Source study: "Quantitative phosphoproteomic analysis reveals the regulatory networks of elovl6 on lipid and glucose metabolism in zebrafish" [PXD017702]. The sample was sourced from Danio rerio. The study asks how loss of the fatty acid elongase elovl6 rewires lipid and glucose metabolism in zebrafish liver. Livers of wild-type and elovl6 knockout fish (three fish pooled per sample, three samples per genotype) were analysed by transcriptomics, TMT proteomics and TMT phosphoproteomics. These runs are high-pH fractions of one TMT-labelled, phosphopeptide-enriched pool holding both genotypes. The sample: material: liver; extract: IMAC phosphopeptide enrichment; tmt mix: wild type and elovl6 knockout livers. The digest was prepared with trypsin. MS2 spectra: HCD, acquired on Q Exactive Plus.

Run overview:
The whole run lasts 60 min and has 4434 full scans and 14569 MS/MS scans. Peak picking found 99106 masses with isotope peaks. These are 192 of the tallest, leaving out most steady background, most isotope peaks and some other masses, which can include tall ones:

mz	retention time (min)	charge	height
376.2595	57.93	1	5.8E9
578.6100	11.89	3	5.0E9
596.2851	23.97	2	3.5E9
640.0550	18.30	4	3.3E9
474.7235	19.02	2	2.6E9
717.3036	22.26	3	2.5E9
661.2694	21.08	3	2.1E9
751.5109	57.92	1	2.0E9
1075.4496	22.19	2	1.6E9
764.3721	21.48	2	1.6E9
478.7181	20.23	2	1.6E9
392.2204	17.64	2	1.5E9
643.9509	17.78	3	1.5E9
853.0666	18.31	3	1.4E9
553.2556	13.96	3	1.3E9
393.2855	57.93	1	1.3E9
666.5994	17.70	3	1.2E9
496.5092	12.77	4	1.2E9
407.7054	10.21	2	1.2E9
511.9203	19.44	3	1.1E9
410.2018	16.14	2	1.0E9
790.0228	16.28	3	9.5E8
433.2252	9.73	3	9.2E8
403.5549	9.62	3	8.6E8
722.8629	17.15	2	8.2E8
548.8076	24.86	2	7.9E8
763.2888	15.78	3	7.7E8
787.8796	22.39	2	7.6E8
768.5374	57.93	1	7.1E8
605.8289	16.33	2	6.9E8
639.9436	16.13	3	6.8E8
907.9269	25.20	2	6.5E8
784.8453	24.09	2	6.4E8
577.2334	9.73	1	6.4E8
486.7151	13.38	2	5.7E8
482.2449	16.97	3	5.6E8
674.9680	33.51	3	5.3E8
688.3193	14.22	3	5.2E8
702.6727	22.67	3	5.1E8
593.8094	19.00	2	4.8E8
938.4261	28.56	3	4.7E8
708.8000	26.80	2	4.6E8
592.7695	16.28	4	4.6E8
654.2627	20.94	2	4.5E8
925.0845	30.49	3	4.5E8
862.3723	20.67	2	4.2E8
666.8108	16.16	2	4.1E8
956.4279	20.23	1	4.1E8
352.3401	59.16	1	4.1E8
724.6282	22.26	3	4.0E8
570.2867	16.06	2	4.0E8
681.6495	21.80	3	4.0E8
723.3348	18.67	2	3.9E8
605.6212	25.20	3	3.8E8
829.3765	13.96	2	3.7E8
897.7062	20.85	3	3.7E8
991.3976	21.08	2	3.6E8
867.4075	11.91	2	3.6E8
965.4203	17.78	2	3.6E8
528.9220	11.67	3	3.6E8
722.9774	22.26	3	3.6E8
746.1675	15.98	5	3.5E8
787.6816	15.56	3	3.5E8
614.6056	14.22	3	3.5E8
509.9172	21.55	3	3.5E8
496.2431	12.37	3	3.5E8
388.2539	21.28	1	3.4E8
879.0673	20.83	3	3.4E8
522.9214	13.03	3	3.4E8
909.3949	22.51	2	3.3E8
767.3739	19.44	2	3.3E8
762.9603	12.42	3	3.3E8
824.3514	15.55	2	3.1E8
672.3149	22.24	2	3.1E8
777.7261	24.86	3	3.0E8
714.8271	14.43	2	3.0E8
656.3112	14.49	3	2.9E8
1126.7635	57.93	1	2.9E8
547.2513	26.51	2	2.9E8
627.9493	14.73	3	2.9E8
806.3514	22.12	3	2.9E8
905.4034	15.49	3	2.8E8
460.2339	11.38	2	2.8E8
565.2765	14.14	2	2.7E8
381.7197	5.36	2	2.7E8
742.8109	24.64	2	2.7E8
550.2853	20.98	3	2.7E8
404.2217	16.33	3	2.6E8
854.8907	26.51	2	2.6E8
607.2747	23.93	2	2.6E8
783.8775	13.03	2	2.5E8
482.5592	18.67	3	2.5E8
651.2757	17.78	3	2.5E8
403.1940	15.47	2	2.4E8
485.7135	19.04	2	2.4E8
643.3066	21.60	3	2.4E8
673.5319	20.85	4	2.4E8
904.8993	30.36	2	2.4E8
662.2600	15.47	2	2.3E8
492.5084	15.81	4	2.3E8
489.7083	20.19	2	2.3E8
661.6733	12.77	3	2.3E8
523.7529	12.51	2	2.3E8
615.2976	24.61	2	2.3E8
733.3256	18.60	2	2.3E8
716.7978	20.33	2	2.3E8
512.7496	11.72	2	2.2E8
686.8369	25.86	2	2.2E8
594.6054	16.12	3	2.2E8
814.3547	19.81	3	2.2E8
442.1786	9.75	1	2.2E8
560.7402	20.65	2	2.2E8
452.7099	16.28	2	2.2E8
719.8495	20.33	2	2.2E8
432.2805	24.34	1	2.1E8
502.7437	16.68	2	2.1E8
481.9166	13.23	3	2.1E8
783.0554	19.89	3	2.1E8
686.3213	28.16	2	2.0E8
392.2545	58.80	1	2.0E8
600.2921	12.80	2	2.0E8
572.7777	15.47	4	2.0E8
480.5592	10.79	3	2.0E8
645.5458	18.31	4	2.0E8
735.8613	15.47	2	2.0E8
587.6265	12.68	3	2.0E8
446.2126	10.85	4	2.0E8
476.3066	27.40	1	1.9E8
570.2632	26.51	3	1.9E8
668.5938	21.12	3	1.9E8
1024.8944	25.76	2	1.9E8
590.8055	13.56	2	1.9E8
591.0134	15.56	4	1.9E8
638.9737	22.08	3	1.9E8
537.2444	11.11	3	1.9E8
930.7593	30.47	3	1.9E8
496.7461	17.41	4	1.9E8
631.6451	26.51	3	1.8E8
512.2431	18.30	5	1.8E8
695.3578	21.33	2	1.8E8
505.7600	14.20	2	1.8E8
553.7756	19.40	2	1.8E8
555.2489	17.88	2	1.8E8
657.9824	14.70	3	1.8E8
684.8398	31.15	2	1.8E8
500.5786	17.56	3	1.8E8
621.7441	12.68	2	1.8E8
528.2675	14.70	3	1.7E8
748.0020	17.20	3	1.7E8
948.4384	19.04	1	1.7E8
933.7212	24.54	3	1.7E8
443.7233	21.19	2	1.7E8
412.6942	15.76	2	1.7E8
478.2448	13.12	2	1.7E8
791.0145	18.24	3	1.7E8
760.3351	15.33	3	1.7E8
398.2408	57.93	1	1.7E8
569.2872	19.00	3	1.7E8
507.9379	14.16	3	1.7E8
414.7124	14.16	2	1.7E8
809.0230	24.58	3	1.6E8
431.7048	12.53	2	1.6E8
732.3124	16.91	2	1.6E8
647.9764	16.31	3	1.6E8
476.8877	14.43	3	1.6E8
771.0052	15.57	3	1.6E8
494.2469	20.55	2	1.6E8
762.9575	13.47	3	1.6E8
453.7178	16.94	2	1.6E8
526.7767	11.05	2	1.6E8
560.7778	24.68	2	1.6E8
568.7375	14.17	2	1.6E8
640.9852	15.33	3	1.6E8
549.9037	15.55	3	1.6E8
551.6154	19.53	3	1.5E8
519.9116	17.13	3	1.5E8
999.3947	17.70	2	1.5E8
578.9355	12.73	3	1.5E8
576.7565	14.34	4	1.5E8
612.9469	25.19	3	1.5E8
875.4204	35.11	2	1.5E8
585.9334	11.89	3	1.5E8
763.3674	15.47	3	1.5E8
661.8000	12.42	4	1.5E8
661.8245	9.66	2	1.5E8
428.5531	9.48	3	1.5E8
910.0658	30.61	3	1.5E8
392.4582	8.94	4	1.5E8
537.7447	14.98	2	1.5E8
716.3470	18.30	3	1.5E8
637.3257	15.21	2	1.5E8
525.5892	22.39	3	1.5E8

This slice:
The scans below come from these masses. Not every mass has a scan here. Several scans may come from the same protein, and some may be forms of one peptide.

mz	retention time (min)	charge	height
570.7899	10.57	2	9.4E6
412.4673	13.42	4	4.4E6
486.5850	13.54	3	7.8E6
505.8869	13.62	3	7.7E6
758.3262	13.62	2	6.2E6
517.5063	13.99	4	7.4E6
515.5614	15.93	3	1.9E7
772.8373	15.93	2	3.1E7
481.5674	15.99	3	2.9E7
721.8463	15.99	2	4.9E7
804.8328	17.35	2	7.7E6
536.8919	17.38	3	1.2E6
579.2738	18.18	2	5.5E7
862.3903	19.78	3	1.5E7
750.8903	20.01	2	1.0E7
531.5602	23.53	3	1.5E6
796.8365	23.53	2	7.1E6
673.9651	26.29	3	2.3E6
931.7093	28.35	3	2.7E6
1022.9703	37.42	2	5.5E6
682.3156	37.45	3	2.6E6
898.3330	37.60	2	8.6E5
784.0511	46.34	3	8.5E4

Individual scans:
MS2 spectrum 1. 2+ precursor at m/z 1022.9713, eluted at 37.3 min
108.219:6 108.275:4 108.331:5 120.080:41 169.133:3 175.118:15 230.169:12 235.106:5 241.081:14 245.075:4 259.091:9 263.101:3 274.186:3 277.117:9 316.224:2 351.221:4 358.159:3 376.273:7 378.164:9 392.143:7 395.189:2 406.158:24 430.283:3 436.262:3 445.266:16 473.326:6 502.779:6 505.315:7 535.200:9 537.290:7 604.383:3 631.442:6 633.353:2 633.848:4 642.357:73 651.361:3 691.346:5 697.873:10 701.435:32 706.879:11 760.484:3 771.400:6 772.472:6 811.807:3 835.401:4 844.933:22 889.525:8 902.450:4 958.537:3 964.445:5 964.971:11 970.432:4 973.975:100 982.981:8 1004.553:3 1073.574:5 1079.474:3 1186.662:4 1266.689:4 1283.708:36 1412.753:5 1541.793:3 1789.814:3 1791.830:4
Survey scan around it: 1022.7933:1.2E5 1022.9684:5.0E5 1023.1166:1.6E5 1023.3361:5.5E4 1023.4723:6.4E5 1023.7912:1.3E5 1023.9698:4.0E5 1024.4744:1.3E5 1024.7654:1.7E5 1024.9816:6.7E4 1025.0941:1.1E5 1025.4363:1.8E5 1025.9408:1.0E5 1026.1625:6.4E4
Top candidate: [Acetyl]-TDFEEPLS[Phospho]DEEK[TMT6plex]VR
ID confidence: 99%
Source protein: F-actin-capping protein subunit alpha (capza1b, Q6ZM50)
What each peak is:
175.118  y1
274.186  y2
631.442  y3
760.484  y4
889.525  y5
1004.553  y6
691.346  y9++
259.091  b2
406.158  b3
535.200  b4
1073.574  y7-H3PO4
537.290  y7-H3PO4++
1186.662  y8-H3PO4
1283.708  y9-H3PO4
642.357  y9-H3PO4++
1412.753  y10-H3PO4
706.879  y10-H3PO4++
1541.793  y11-H3PO4
771.400  y11-H3PO4++
844.933  y12-H3PO4++
902.450  y13-H3PO4++
241.081  b2-H2O
378.164  a3
973.975  prec-H3PO4++
235.106  int. DF-CO
245.075  int. DE
263.101  int. DF
277.117  int. FE
392.143  int. DFE
120.080  imm F
230.169  tag ion

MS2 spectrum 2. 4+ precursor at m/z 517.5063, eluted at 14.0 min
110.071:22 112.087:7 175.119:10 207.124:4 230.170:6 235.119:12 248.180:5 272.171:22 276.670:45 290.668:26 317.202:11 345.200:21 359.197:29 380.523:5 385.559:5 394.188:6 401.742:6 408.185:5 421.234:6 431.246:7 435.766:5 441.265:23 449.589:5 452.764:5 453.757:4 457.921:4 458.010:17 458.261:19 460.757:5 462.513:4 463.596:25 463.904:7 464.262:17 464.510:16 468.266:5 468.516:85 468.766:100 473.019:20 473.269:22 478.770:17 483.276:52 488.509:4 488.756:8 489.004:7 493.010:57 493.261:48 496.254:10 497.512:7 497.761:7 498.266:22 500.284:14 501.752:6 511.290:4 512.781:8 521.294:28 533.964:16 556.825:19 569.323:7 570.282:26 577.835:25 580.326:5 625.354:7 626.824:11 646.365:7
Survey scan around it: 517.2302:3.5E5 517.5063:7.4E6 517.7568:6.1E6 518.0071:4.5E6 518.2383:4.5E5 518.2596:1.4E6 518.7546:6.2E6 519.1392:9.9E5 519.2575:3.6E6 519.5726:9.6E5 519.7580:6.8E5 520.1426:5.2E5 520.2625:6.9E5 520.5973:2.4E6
Top candidate: [TMT6plex]-SPS[Phospho]PHLHGRPPRS[Phospho]PR
ID confidence: 95%
Source protein: Rhotekin isoform X1 (rtkna, A0A8M2BCU1)
What each peak is:
175.119  y1
272.171  y2
501.752  y8++
570.282  y9++
380.523  y9+++
626.824  y10++
463.904  y11+++
496.254  y12+++
317.202  b1
408.185  b5++
452.764  y8-H3PO4++
521.294  y9-H3PO4++
577.835  y10-H3PO4++
646.365  y11-H3PO4++
483.276  b3-H3PO4
580.326  b4-H3PO4
359.197  b5-H3PO4++
512.781  b8-H3PO4++
493.010  prec-H3PO4++++
110.071  imm H
112.087  imm R-NH3
230.170  tag ion
493.261  prec-H3PO4++++ isotope

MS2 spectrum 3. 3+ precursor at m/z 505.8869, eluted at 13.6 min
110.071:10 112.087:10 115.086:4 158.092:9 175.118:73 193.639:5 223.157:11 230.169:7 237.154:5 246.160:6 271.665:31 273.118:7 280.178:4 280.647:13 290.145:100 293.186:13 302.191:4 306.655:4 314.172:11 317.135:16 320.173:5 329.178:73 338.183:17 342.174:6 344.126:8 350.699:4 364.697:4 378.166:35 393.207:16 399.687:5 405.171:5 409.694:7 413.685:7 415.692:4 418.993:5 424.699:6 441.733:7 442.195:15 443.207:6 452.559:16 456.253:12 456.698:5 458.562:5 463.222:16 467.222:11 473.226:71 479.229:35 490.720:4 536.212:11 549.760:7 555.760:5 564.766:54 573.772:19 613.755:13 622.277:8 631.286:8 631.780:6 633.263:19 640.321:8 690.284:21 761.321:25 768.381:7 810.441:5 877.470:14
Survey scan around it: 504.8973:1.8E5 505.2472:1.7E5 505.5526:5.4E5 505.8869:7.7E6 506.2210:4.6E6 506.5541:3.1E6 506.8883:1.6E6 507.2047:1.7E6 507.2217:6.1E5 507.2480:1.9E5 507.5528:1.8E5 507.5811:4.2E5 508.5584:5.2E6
Top candidate: [TMT6plex]-RSS[Phospho]DAGPMDDR
ID confidence: 85%
Other contenders: [TMT6plex]-RS[Phospho]SDAGPMDDR - 10%
Source protein: Rhotekin isoform X1 (rtkna, A0A8M2BCU1)
What each peak is (best match):
175.118  y1
290.145  y2
405.171  y3
536.212  y4
633.263  y5
317.135  y5++
690.284  y6
761.321  y7
193.639  b1++
237.154  b2++
378.166  b4++
413.685  b5++
442.195  b6++
490.720  b7++
613.755  b9++
158.092  y1-NH3
273.118  y2-NH3
271.665  b3-H3PO4++
329.178  b4-H3PO4++
364.697  b5-H3PO4++
393.207  b6-H3PO4++
441.733  b7-H3PO4++
564.766  b9-H3PO4++
622.277  b10-H3PO4++
473.226  prec-H3PO4+++
344.126  int. PMD
112.087  imm R-NH3
230.169  tag ion

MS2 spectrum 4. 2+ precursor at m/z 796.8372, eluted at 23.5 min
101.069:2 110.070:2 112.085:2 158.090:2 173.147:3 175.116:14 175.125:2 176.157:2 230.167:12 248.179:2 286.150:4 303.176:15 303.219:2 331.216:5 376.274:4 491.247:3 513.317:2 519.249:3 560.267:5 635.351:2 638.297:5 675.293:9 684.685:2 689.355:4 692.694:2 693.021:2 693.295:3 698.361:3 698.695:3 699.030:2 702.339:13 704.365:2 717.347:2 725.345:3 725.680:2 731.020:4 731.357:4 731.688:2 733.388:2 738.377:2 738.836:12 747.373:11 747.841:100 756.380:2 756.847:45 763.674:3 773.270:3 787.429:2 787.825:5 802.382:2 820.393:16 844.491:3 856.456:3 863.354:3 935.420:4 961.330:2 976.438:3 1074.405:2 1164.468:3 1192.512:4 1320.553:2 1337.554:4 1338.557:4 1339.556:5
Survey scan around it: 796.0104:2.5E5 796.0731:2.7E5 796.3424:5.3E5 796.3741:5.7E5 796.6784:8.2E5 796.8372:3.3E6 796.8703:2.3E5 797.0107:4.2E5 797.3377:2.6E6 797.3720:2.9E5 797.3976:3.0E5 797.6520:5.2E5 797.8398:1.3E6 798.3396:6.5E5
Top candidate: [TMT6plex]-TC[Carbamidomethyl]S[Phospho]DMGLSEQR
ID confidence: 99%
Source protein: Sphingosine kinase 2 (sphk2, A0AC58HJW8)
What each peak is:
175.116  y1
303.176  y2
519.249  y4
689.355  y6
820.393  y7
935.420  y8
331.216  b1
491.247  b2
773.270  b4
961.330  b6
1074.405  b7
158.090  y1-NH3
286.150  y2-NH3
802.382  y7-H2O
1164.468  y10-H3PO4
560.267  b3-H3PO4
675.293  b4-H3PO4
863.354  b6-H3PO4
976.438  b7-H3PO4
1192.512  b9-H3PO4
303.219  a1
747.841  prec-H3PO4++
787.825  prec-H2O++
101.069  imm Q
112.085  imm R-NH3
230.167  tag ion

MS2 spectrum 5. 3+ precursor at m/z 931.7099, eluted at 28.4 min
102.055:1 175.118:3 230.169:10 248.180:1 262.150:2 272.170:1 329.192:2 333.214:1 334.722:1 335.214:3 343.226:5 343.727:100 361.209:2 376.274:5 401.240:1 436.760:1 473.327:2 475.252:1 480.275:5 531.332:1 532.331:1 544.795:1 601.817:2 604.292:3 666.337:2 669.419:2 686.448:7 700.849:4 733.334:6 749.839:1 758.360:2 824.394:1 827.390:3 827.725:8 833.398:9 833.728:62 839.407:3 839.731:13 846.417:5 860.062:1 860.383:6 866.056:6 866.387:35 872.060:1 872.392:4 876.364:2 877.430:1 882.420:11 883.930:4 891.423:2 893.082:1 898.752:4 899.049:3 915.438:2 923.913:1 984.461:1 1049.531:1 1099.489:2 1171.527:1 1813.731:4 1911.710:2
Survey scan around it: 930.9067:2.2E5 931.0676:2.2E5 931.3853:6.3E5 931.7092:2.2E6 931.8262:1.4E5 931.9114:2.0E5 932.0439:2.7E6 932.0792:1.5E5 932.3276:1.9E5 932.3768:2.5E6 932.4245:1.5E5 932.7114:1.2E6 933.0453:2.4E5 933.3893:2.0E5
Top candidate: [TMT6plex]-MNEEIS[Phospho]S[Phospho]DS[Phospho]ENESADPGRK[TMT6plex]
ID confidence: 99%
Source protein: U3 small nucleolar RNA-interacting protein 2 (rrp9, A0A2R8RL46)
What each peak is:
376.274  y1
686.448  y4
343.727  y4++
401.240  y5++
436.760  y6++
480.275  y7++
544.795  y8++
601.817  y9++
666.337  y10++
749.839  y11++
361.209  b1
475.252  b2
604.292  b3
733.334  b4
846.417  b5
669.419  y4-NH3
335.214  y4-NH3++
700.849  y11-H3PO4++
758.360  y12-H3PO4++
915.438  b6-H3PO4
333.214  a1
899.049  prec-H3PO4+++
102.055  imm E
230.169  tag ion

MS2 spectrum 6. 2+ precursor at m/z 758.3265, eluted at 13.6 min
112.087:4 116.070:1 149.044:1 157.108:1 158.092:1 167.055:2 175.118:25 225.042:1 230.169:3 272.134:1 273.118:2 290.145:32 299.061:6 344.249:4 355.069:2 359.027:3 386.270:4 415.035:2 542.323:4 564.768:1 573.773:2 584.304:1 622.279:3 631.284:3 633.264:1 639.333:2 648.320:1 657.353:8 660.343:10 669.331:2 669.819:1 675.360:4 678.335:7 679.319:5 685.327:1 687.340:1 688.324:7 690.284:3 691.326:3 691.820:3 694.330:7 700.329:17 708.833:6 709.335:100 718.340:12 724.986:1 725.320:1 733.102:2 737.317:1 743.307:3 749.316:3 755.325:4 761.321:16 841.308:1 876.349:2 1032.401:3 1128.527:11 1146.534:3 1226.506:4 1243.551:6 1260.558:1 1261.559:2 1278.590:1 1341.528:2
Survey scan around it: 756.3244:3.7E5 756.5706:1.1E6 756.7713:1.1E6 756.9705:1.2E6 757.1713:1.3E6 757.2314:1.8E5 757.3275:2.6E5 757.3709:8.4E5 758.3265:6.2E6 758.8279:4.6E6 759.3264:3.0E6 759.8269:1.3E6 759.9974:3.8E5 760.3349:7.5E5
Same neutral mass as scan 3, in a different charge state and at about the same time. A modification may sit on another residue here, which would move the fragments between the two sites. The peaks in common include scan 3's y1, y2, y5, y6 and y7.
Top candidate: [TMT6plex]-RS[Phospho]SDAGPMDDR
ID confidence: 70%
Other contenders: [TMT6plex]-RSS[Phospho]DAGPMDDR - 30%
Source protein: Rhotekin isoform X1 (rtkna, A0A8M2BCU1)
What each peak is (best match):
175.118  y1
290.145  y2
633.264  y5
690.284  y6
761.321  y7
876.349  y8
386.270  b1
755.325  b4
1226.506  b9
1341.528  b10
157.108  y1-H2O
158.092  y1-NH3
272.134  y2-H2O
273.118  y2-NH3
743.307  y7-H2O
1032.401  y10-H3PO4
542.323  b3-H3PO4
657.353  b4-H3PO4
737.317  b4-H2O
1128.527  b9-H3PO4
564.768  b9-H3PO4++
1243.551  b10-H3PO4
709.335  prec-H3PO4++
749.316  prec-H2O++
112.087  imm R-NH3
230.169  tag ion

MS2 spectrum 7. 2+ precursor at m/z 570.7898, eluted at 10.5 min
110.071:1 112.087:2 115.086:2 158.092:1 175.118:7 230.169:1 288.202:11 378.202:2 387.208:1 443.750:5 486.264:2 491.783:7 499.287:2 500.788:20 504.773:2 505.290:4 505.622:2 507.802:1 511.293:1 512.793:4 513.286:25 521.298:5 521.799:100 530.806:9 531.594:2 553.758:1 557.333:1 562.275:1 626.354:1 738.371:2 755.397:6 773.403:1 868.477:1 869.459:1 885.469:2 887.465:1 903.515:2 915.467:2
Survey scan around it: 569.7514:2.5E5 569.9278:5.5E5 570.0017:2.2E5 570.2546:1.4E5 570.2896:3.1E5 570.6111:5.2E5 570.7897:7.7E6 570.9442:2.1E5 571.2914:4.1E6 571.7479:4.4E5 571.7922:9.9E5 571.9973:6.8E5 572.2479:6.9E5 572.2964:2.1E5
Top candidate: [TMT6plex]-GRNS[Phospho]ELR
ID confidence: 70%
Source protein: Ras-interacting protein 1 isoform X1 (rasip1, A0AC58HF53), if the peptide is right
What each peak is:
175.118  y1
288.202  y2
557.333  b3
158.092  y1-NH3
486.264  y4-H3PO4
626.354  b4-H3PO4
755.397  b5-H3PO4
378.202  b5-H3PO4++
868.477  b6-H3PO4
521.799  prec-H3PO4++
562.275  prec-NH3++
112.087  imm R-NH3
230.169  tag ion

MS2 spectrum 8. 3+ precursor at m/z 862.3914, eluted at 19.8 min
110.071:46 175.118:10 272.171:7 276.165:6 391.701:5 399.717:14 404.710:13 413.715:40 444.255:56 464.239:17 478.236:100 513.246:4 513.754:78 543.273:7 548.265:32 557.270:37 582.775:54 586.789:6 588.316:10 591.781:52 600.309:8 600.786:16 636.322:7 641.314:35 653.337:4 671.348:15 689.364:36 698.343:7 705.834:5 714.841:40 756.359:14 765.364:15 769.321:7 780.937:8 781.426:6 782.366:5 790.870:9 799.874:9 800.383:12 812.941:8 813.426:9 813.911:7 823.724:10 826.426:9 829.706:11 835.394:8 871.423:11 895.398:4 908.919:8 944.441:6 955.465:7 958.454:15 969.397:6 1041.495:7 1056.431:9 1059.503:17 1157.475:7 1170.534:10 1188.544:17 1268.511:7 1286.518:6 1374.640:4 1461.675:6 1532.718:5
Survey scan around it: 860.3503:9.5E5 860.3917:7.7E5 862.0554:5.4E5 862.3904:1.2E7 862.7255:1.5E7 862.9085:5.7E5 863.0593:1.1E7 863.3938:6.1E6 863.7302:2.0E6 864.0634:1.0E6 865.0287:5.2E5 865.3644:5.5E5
Top candidate: [TMT6plex]-EASATHEASSVETSAEASS[Phospho]PATR
ID confidence: 90%
Other contenders: [TMT6plex]-EASATHEASSVETSAEAS[Phospho]SPATR - 5%
Source protein: Zinc finger protein 574 isoform X2 (znf574, A0AC58HHH1)
What each peak is (best match):
175.118  y1
276.165  y2
444.255  y4
769.321  y7
969.397  y9
1056.431  y10
1157.475  y11
1286.518  y12
588.316  b4
689.364  b5
826.426  b6
413.715  b6++
955.465  b7
478.236  b7++
513.754  b8++
557.270  b9++
600.786  b10++
714.841  b12++
765.364  b13++
908.919  b16++
944.441  b17++
600.309  y6-H3PO4
800.383  y8-H3PO4
871.423  y9-H3PO4
958.454  y10-H3PO4
1059.503  y11-H3PO4
1188.544  y12-H3PO4
1268.511  y12-H2O
1374.640  y14-H3PO4
1461.675  y15-H3PO4
1532.718  y16-H3PO4
671.348  b5-H2O
404.710  b6-H2O++
548.265  b9-H2O++
591.781  b10-H2O++
641.314  b11-H2O++
705.834  b12-H2O++
756.359  b13-H2O++
799.874  b14-H2O++
835.394  b15-H2O++
110.071  imm H

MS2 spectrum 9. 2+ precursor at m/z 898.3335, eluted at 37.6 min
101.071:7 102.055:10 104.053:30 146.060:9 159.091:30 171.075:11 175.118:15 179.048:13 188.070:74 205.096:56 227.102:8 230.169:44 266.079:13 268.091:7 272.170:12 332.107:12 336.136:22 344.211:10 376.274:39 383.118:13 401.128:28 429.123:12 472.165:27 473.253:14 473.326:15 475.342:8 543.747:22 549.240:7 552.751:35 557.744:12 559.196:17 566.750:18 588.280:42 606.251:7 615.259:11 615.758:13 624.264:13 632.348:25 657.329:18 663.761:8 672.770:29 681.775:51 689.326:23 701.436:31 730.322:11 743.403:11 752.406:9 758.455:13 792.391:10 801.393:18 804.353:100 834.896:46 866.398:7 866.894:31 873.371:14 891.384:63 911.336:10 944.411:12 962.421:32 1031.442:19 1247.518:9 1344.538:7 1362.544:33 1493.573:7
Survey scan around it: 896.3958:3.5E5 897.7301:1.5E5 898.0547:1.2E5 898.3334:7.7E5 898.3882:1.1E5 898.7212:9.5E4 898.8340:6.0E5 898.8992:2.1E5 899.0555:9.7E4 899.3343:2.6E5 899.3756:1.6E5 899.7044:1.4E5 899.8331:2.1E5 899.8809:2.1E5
Top candidate: [TMT6plex]-NEDTDSAS[Phospho]TDDMW
ID confidence: 90%
Other contenders: [TMT6plex]-NEDTDSAST[Phospho]DDMW - 10%
Source protein: Protein phosphatase 1A (ppm1aa, A0A286Y912)
What each peak is (best match):
205.096  y1
336.136  y2
344.211  b1
473.253  b2
588.280  b3
689.326  b4
804.353  b5
891.384  b6
962.421  b7
873.371  b6-H2O
944.411  b7-H2O
1031.442  b8-H3PO4
1247.518  b10-H3PO4
1362.544  b11-H3PO4
1493.573  b12-H3PO4
332.107  int. DTD
102.055  imm E
104.053  imm M
159.091  imm W
230.169  tag ion

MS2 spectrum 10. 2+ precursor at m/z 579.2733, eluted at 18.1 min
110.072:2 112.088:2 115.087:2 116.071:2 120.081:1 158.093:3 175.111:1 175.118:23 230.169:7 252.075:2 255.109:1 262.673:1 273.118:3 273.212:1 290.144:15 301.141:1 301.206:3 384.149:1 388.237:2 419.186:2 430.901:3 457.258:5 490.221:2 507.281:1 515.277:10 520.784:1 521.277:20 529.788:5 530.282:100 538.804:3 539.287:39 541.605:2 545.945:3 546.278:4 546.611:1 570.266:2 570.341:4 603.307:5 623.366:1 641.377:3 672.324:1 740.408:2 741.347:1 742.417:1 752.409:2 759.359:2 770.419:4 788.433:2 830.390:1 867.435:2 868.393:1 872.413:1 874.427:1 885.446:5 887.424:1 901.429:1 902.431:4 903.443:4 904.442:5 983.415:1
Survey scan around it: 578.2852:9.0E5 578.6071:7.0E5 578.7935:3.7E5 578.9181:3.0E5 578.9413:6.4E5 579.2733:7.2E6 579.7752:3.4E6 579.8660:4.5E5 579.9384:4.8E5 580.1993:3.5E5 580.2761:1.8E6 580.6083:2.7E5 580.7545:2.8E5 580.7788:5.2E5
Top candidate: [TMT6plex]-ASS[Phospho]LAEDR
ID confidence: 98%
Source protein: Sphingosine kinase 2 (sphk2, A0AC58HJW8)
What each peak is:
175.118  y1
290.144  y2
419.186  y3
490.221  y4
603.307  y5
301.206  b1
388.237  b2
868.393  b6
983.415  b7
158.093  y1-NH3
273.118  y2-NH3
672.324  y6-H3PO4
759.359  y7-H3PO4
457.258  b3-H3PO4
570.341  b4-H3PO4
641.377  b5-H3PO4
770.419  b6-H3PO4
885.446  b7-H3PO4
273.212  a1
530.282  prec-H3PO4++
570.266  prec-H2O++
112.088  imm R-NH3
230.169  tag ion

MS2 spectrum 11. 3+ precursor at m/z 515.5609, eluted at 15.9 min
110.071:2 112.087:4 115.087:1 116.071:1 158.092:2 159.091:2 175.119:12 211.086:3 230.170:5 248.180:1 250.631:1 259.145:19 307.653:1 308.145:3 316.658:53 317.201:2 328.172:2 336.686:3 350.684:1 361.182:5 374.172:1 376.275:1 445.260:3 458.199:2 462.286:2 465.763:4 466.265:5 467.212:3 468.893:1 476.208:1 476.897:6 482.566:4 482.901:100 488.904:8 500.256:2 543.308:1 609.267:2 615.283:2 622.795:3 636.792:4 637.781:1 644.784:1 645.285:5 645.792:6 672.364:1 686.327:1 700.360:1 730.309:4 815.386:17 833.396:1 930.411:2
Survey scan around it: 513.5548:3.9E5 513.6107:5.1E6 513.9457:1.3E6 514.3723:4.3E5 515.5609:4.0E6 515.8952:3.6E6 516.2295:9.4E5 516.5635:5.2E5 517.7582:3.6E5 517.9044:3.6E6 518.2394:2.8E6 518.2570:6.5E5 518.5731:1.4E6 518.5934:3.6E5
Top candidate: [TMT6plex]-SQS[Phospho]WDDRGER
ID confidence: 98%
Source protein: GRB10-interacting GYF protein 1 isoform X1 (gigyf1b, A0AC58GM99)
What each peak is:
175.119  y1
361.182  y3
259.145  y4++
316.658  y5++
374.172  y6++
467.212  y7++
317.201  b1
445.260  b2
158.092  y1-NH3
500.256  y4-NH3
250.631  y4-NH3++
615.283  y5-NH3
307.653  y5-H2O++
308.145  y5-NH3++
730.309  y6-NH3
700.360  b4-H3PO4
815.386  b5-H3PO4
930.411  b6-H3PO4
636.792  b9-H3PO4++
482.901  prec-H3PO4+++
458.199  int. DRGE
112.087  imm R-NH3
159.091  imm W
230.170  tag ion

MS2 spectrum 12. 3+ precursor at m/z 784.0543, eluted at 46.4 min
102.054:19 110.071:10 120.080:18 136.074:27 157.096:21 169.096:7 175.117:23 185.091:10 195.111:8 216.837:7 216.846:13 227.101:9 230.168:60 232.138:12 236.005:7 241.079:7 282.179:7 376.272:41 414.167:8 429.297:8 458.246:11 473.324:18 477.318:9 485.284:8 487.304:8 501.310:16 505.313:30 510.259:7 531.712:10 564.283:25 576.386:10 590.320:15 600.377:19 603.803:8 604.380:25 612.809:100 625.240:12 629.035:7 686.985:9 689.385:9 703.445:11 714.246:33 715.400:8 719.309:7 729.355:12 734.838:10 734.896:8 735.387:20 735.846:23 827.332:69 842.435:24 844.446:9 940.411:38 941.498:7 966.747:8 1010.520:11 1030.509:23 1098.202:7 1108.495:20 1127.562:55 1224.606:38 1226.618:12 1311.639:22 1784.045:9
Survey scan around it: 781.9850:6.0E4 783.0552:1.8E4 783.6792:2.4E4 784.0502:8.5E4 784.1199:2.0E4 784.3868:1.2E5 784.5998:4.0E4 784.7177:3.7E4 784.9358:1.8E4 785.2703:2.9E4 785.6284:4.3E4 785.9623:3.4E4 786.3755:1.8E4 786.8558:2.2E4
Top candidate: [TMT6plex]-SDS[Phospho]DLLVSPPGEEDVGLVGR
ID confidence: 60%
Other contenders: [TMT6plex]-S[Phospho]DSDLLVSPPGEEDVGLVGR - 40%
Source protein: Ankyrin repeat and SAM domain-containing protein 1A isoform X3 (LOC101885863, A0AC58IN77)
What each peak is (best match):
175.117  y1
232.138  y2
501.310  y5
600.377  y6
715.400  y7
844.446  y8
1030.509  y10
1127.562  y11
564.283  y11++
1224.606  y12
612.809  y12++
1311.639  y13
714.246  b4
827.332  b5
940.411  b6
603.803  y12-H2O++
729.355  b5-H3PO4
842.435  b6-H3PO4
941.498  b7-H3PO4
1108.495  b8-H2O
157.096  int. VG
185.091  int. SP
195.111  int. PP
625.240  int. PPGEED
102.054  imm E
230.168  tag ion

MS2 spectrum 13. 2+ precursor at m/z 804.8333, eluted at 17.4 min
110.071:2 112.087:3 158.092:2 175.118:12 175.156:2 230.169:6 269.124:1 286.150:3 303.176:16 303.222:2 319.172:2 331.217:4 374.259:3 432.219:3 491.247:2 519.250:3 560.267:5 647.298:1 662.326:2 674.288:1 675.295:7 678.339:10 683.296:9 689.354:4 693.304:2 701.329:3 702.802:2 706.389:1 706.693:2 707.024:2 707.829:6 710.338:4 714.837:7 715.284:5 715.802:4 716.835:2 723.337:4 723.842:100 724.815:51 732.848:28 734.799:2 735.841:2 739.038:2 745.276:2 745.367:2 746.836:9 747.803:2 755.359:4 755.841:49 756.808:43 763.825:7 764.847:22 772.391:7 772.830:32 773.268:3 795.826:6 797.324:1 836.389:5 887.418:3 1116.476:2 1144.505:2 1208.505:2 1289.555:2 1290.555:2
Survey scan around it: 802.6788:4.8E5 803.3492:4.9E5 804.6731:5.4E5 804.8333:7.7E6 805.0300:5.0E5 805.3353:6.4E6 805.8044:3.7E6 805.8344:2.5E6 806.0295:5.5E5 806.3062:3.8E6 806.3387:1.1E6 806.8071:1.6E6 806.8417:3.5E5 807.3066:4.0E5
Relative to scan 4, the neutral mass is about 15.99 Da heavier. Recurring here: scan 4's b1, b2, b4, y1, y2, y4 and y6. Shifted by that mass: scan 4's y7 to 836.389.
Top candidate: [TMT6plex]-TC[Carbamidomethyl]S[Phospho]DM[Oxidation]GLSEQR
ID confidence: 99%
Source protein: Sphingosine kinase 2 (sphk2, A0AC58HJW8)
What each peak is:
175.118  y1
303.176  y2
432.219  y3
519.250  y4
689.354  y6
836.389  y7
331.217  b1
491.247  b2
773.268  b4
158.092  y1-NH3
286.150  y2-NH3
772.391  y7-CH4SO
887.418  y8-CH4SO
560.267  b3-H3PO4
675.295  b4-H3PO4
1208.505  b9-H3PO4
303.222  a1
745.276  a4
755.841  prec-H3PO4++
772.830  prec-CH4SO++
795.826  prec-H2O++
112.087  imm R-NH3
230.169  tag ion

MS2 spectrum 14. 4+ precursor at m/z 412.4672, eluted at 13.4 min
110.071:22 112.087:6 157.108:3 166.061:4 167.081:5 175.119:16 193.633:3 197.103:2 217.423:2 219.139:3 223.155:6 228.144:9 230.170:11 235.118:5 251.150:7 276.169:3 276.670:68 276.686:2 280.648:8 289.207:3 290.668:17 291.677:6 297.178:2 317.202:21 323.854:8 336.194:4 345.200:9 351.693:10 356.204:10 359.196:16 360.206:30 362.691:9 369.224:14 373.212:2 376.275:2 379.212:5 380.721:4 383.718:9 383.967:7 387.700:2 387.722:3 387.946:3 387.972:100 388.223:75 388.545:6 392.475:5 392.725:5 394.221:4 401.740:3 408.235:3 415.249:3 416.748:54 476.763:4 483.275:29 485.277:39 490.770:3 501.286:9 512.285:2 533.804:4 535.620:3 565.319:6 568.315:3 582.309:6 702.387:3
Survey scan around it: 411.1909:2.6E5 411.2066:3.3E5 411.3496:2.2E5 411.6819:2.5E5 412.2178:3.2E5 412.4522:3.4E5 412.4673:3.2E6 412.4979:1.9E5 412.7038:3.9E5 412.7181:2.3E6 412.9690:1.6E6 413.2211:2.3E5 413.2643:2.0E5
Compared with scan 2, the neutral mass is about 420.16 Da lighter. Shared peaks include scan 2's b1 and y1. Shifted by that mass, divided by the ion's charge: scan 2's y8++ to 291.677 (y5++ here), y9++ to 360.206 (y6++ here), y10++ to 416.748 (y7++ here), y11+++ to 323.854 (y8+++ here), y12+++ to 356.204 (y9+++ here).
Top candidate: [TMT6plex]-SPS[Phospho]PHLHGRPPR
ID confidence: 99%
Source protein: Rhotekin isoform X1 (rtkna, A0A8M2BCU1)
What each peak is:
175.119  y1
369.224  y3
291.677  y5++
360.206  y6++
416.748  y7++
485.277  y8++
323.854  y8+++
533.804  y9++
356.204  y9+++
317.202  b1
157.108  y1-H2O
565.319  y5-NH3
351.693  y6-NH3++
408.235  y7-NH3++
476.763  y8-NH3++
568.315  y10-H3PO4++
483.275  b3-H3PO4
359.196  b5-H3PO4++
289.207  a1
387.972  prec-H3PO4++++
223.155  int. HL-CO
235.118  int. PH
251.150  int. HL
110.071  imm H
112.087  imm R-NH3
230.170  tag ion
388.223  prec-H3PO4++++ isotope

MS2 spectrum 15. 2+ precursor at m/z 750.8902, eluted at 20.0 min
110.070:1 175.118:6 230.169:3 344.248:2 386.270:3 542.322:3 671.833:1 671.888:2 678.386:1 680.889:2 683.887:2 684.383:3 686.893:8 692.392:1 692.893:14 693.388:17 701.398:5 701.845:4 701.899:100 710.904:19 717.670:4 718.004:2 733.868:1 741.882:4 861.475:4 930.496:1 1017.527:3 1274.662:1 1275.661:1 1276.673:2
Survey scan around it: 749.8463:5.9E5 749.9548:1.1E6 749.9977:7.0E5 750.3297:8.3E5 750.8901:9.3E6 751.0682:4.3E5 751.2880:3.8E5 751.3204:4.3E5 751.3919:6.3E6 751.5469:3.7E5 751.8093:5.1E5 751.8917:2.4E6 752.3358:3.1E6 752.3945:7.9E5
Top candidate: [TMT6plex]-RSS[Phospho]SASLQSLR
ID confidence: 70%
Other contenders: [TMT6plex]-RS[Phospho]SSASLQSLR - 10%
Source protein: SLAIN motif-containing protein-like (zgc:66447, Q7SXC6)
What each peak is (best match):
175.118  y1
861.475  y8
386.270  b1
930.496  y9-H3PO4
1017.527  y10-H3PO4
542.322  b3-H3PO4
701.899  prec-H3PO4++
741.882  prec-H2O++
230.169  tag ion

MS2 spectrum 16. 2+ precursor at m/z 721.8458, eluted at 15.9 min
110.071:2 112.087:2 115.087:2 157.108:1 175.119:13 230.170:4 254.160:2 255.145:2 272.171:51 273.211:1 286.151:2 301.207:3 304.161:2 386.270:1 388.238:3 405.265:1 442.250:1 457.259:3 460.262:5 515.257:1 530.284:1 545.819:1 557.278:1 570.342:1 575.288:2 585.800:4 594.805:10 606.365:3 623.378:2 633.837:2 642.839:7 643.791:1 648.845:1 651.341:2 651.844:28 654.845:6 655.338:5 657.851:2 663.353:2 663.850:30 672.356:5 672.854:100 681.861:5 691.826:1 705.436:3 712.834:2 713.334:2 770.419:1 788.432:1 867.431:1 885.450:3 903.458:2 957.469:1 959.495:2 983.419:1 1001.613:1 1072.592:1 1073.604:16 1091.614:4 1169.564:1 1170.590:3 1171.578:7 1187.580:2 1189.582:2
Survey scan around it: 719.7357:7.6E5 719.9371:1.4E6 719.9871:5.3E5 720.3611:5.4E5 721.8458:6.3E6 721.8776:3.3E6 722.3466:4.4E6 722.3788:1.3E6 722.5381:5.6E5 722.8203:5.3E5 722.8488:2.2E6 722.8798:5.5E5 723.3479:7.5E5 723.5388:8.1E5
Relative to scan 10, the neutral mass is about 285.15 Da heavier. Recurring here: scan 10's b1, b2, b7 and y1. Shifted by that mass: that scan's y2 to 575.288 (y4 here).
Top candidate: [TMT6plex]-ASS[Phospho]LAEDRER
ID confidence: 98%
Source protein: Sphingosine kinase 2 (sphk2, A0AC58HJW8)
What each peak is:
175.119  y1
304.161  y2
460.262  y3
575.288  y4
301.207  b1
388.238  b2
983.419  b7
157.108  y1-H2O
286.151  y2-H2O
442.250  y3-H2O
557.278  y4-H2O
957.469  y8-H3PO4
457.259  b3-H3PO4
570.342  b4-H3PO4
770.419  b6-H3PO4
885.450  b7-H3PO4
1170.590  b9-H3PO4
585.800  b9-H3PO4++
273.211  a1
672.854  prec-H3PO4++
712.834  prec-H2O++
713.334  prec-NH3++
112.087  imm R-NH3
230.170  tag ion

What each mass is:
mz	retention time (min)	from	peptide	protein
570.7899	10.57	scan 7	[TMT6plex]-GRNS[Phospho]ELR (uncertain)	rasip1, if the peptide is right
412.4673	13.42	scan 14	[TMT6plex]-SPS[Phospho]PHLHGRPPR	rtkna
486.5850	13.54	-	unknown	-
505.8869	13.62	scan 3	[TMT6plex]-RSS[Phospho]DAGPMDDR (site uncertain)	rtkna
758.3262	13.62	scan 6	[TMT6plex]-RS[Phospho]SDAGPMDDR (site uncertain)	rtkna
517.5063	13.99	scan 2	[TMT6plex]-SPS[Phospho]PHLHGRPPRS[Phospho]PR	rtkna
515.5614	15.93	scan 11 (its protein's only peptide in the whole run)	[TMT6plex]-SQS[Phospho]WDDRGER	gigyf1b (rests on one peptide)
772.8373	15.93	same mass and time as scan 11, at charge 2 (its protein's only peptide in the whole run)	[TMT6plex]-SQS[Phospho]WDDRGER	gigyf1b (rests on one peptide)
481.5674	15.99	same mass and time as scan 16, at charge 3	[TMT6plex]-ASS[Phospho]LAEDRER	sphk2
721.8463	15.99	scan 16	[TMT6plex]-ASS[Phospho]LAEDRER	sphk2
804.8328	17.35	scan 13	[TMT6plex]-TC[Carbamidomethyl]S[Phospho]DM[Oxidation]GLSEQR	sphk2
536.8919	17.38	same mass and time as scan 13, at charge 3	[TMT6plex]-TC[Carbamidomethyl]S[Phospho]DM[Oxidation]GLSEQR	sphk2
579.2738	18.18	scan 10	[TMT6plex]-ASS[Phospho]LAEDR	sphk2
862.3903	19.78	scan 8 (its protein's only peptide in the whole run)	[TMT6plex]-EASATHEASSVETSAEASS[Phospho]PATR (site uncertain)	znf574 (rests on one peptide)
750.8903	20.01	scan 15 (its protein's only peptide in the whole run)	[TMT6plex]-RSS[Phospho]SASLQSLR (site uncertain)	zgc:66447 (rests on one peptide)
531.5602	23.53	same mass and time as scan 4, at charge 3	[TMT6plex]-TC[Carbamidomethyl]S[Phospho]DMGLSEQR	sphk2
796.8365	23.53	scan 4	[TMT6plex]-TC[Carbamidomethyl]S[Phospho]DMGLSEQR	sphk2
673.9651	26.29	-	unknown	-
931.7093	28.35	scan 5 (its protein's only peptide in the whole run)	[TMT6plex]-MNEEIS[Phospho]S[Phospho]DS[Phospho]ENESADPGRK[TMT6plex]	rrp9 (rests on one peptide)
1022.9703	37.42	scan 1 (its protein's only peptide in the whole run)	[Acetyl]-TDFEEPLS[Phospho]DEEK[TMT6plex]VR	capza1b (rests on one peptide)
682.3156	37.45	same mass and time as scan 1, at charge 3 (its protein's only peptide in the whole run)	[Acetyl]-TDFEEPLS[Phospho]DEEK[TMT6plex]VR	capza1b (rests on one peptide)
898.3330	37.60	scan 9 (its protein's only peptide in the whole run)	[TMT6plex]-NEDTDSAS[Phospho]TDDMW (site uncertain)	ppm1aa (rests on one peptide)
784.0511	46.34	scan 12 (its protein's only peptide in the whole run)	[TMT6plex]-SDS[Phospho]DLLVSPPGEEDVGLVGR (site uncertain)	Ankyrin repeat and SAM domain-containing protein 1A isoform X3 (A0AC58IN77) (rests on one peptide)

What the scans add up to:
- Scans 2, 3, 6 and 14: 3 peptides of Rhotekin isoform X1 (rtkna, A0A8M2BCU1). These scans cover residues 104-114 and 513-527 of its 659 residues.
- Scans 4, 10, 13 and 16: 3 peptides of Sphingosine kinase 2 (sphk2, A0AC58HJW8). These scans cover residues 414-424 and 463-472 of its 865 residues.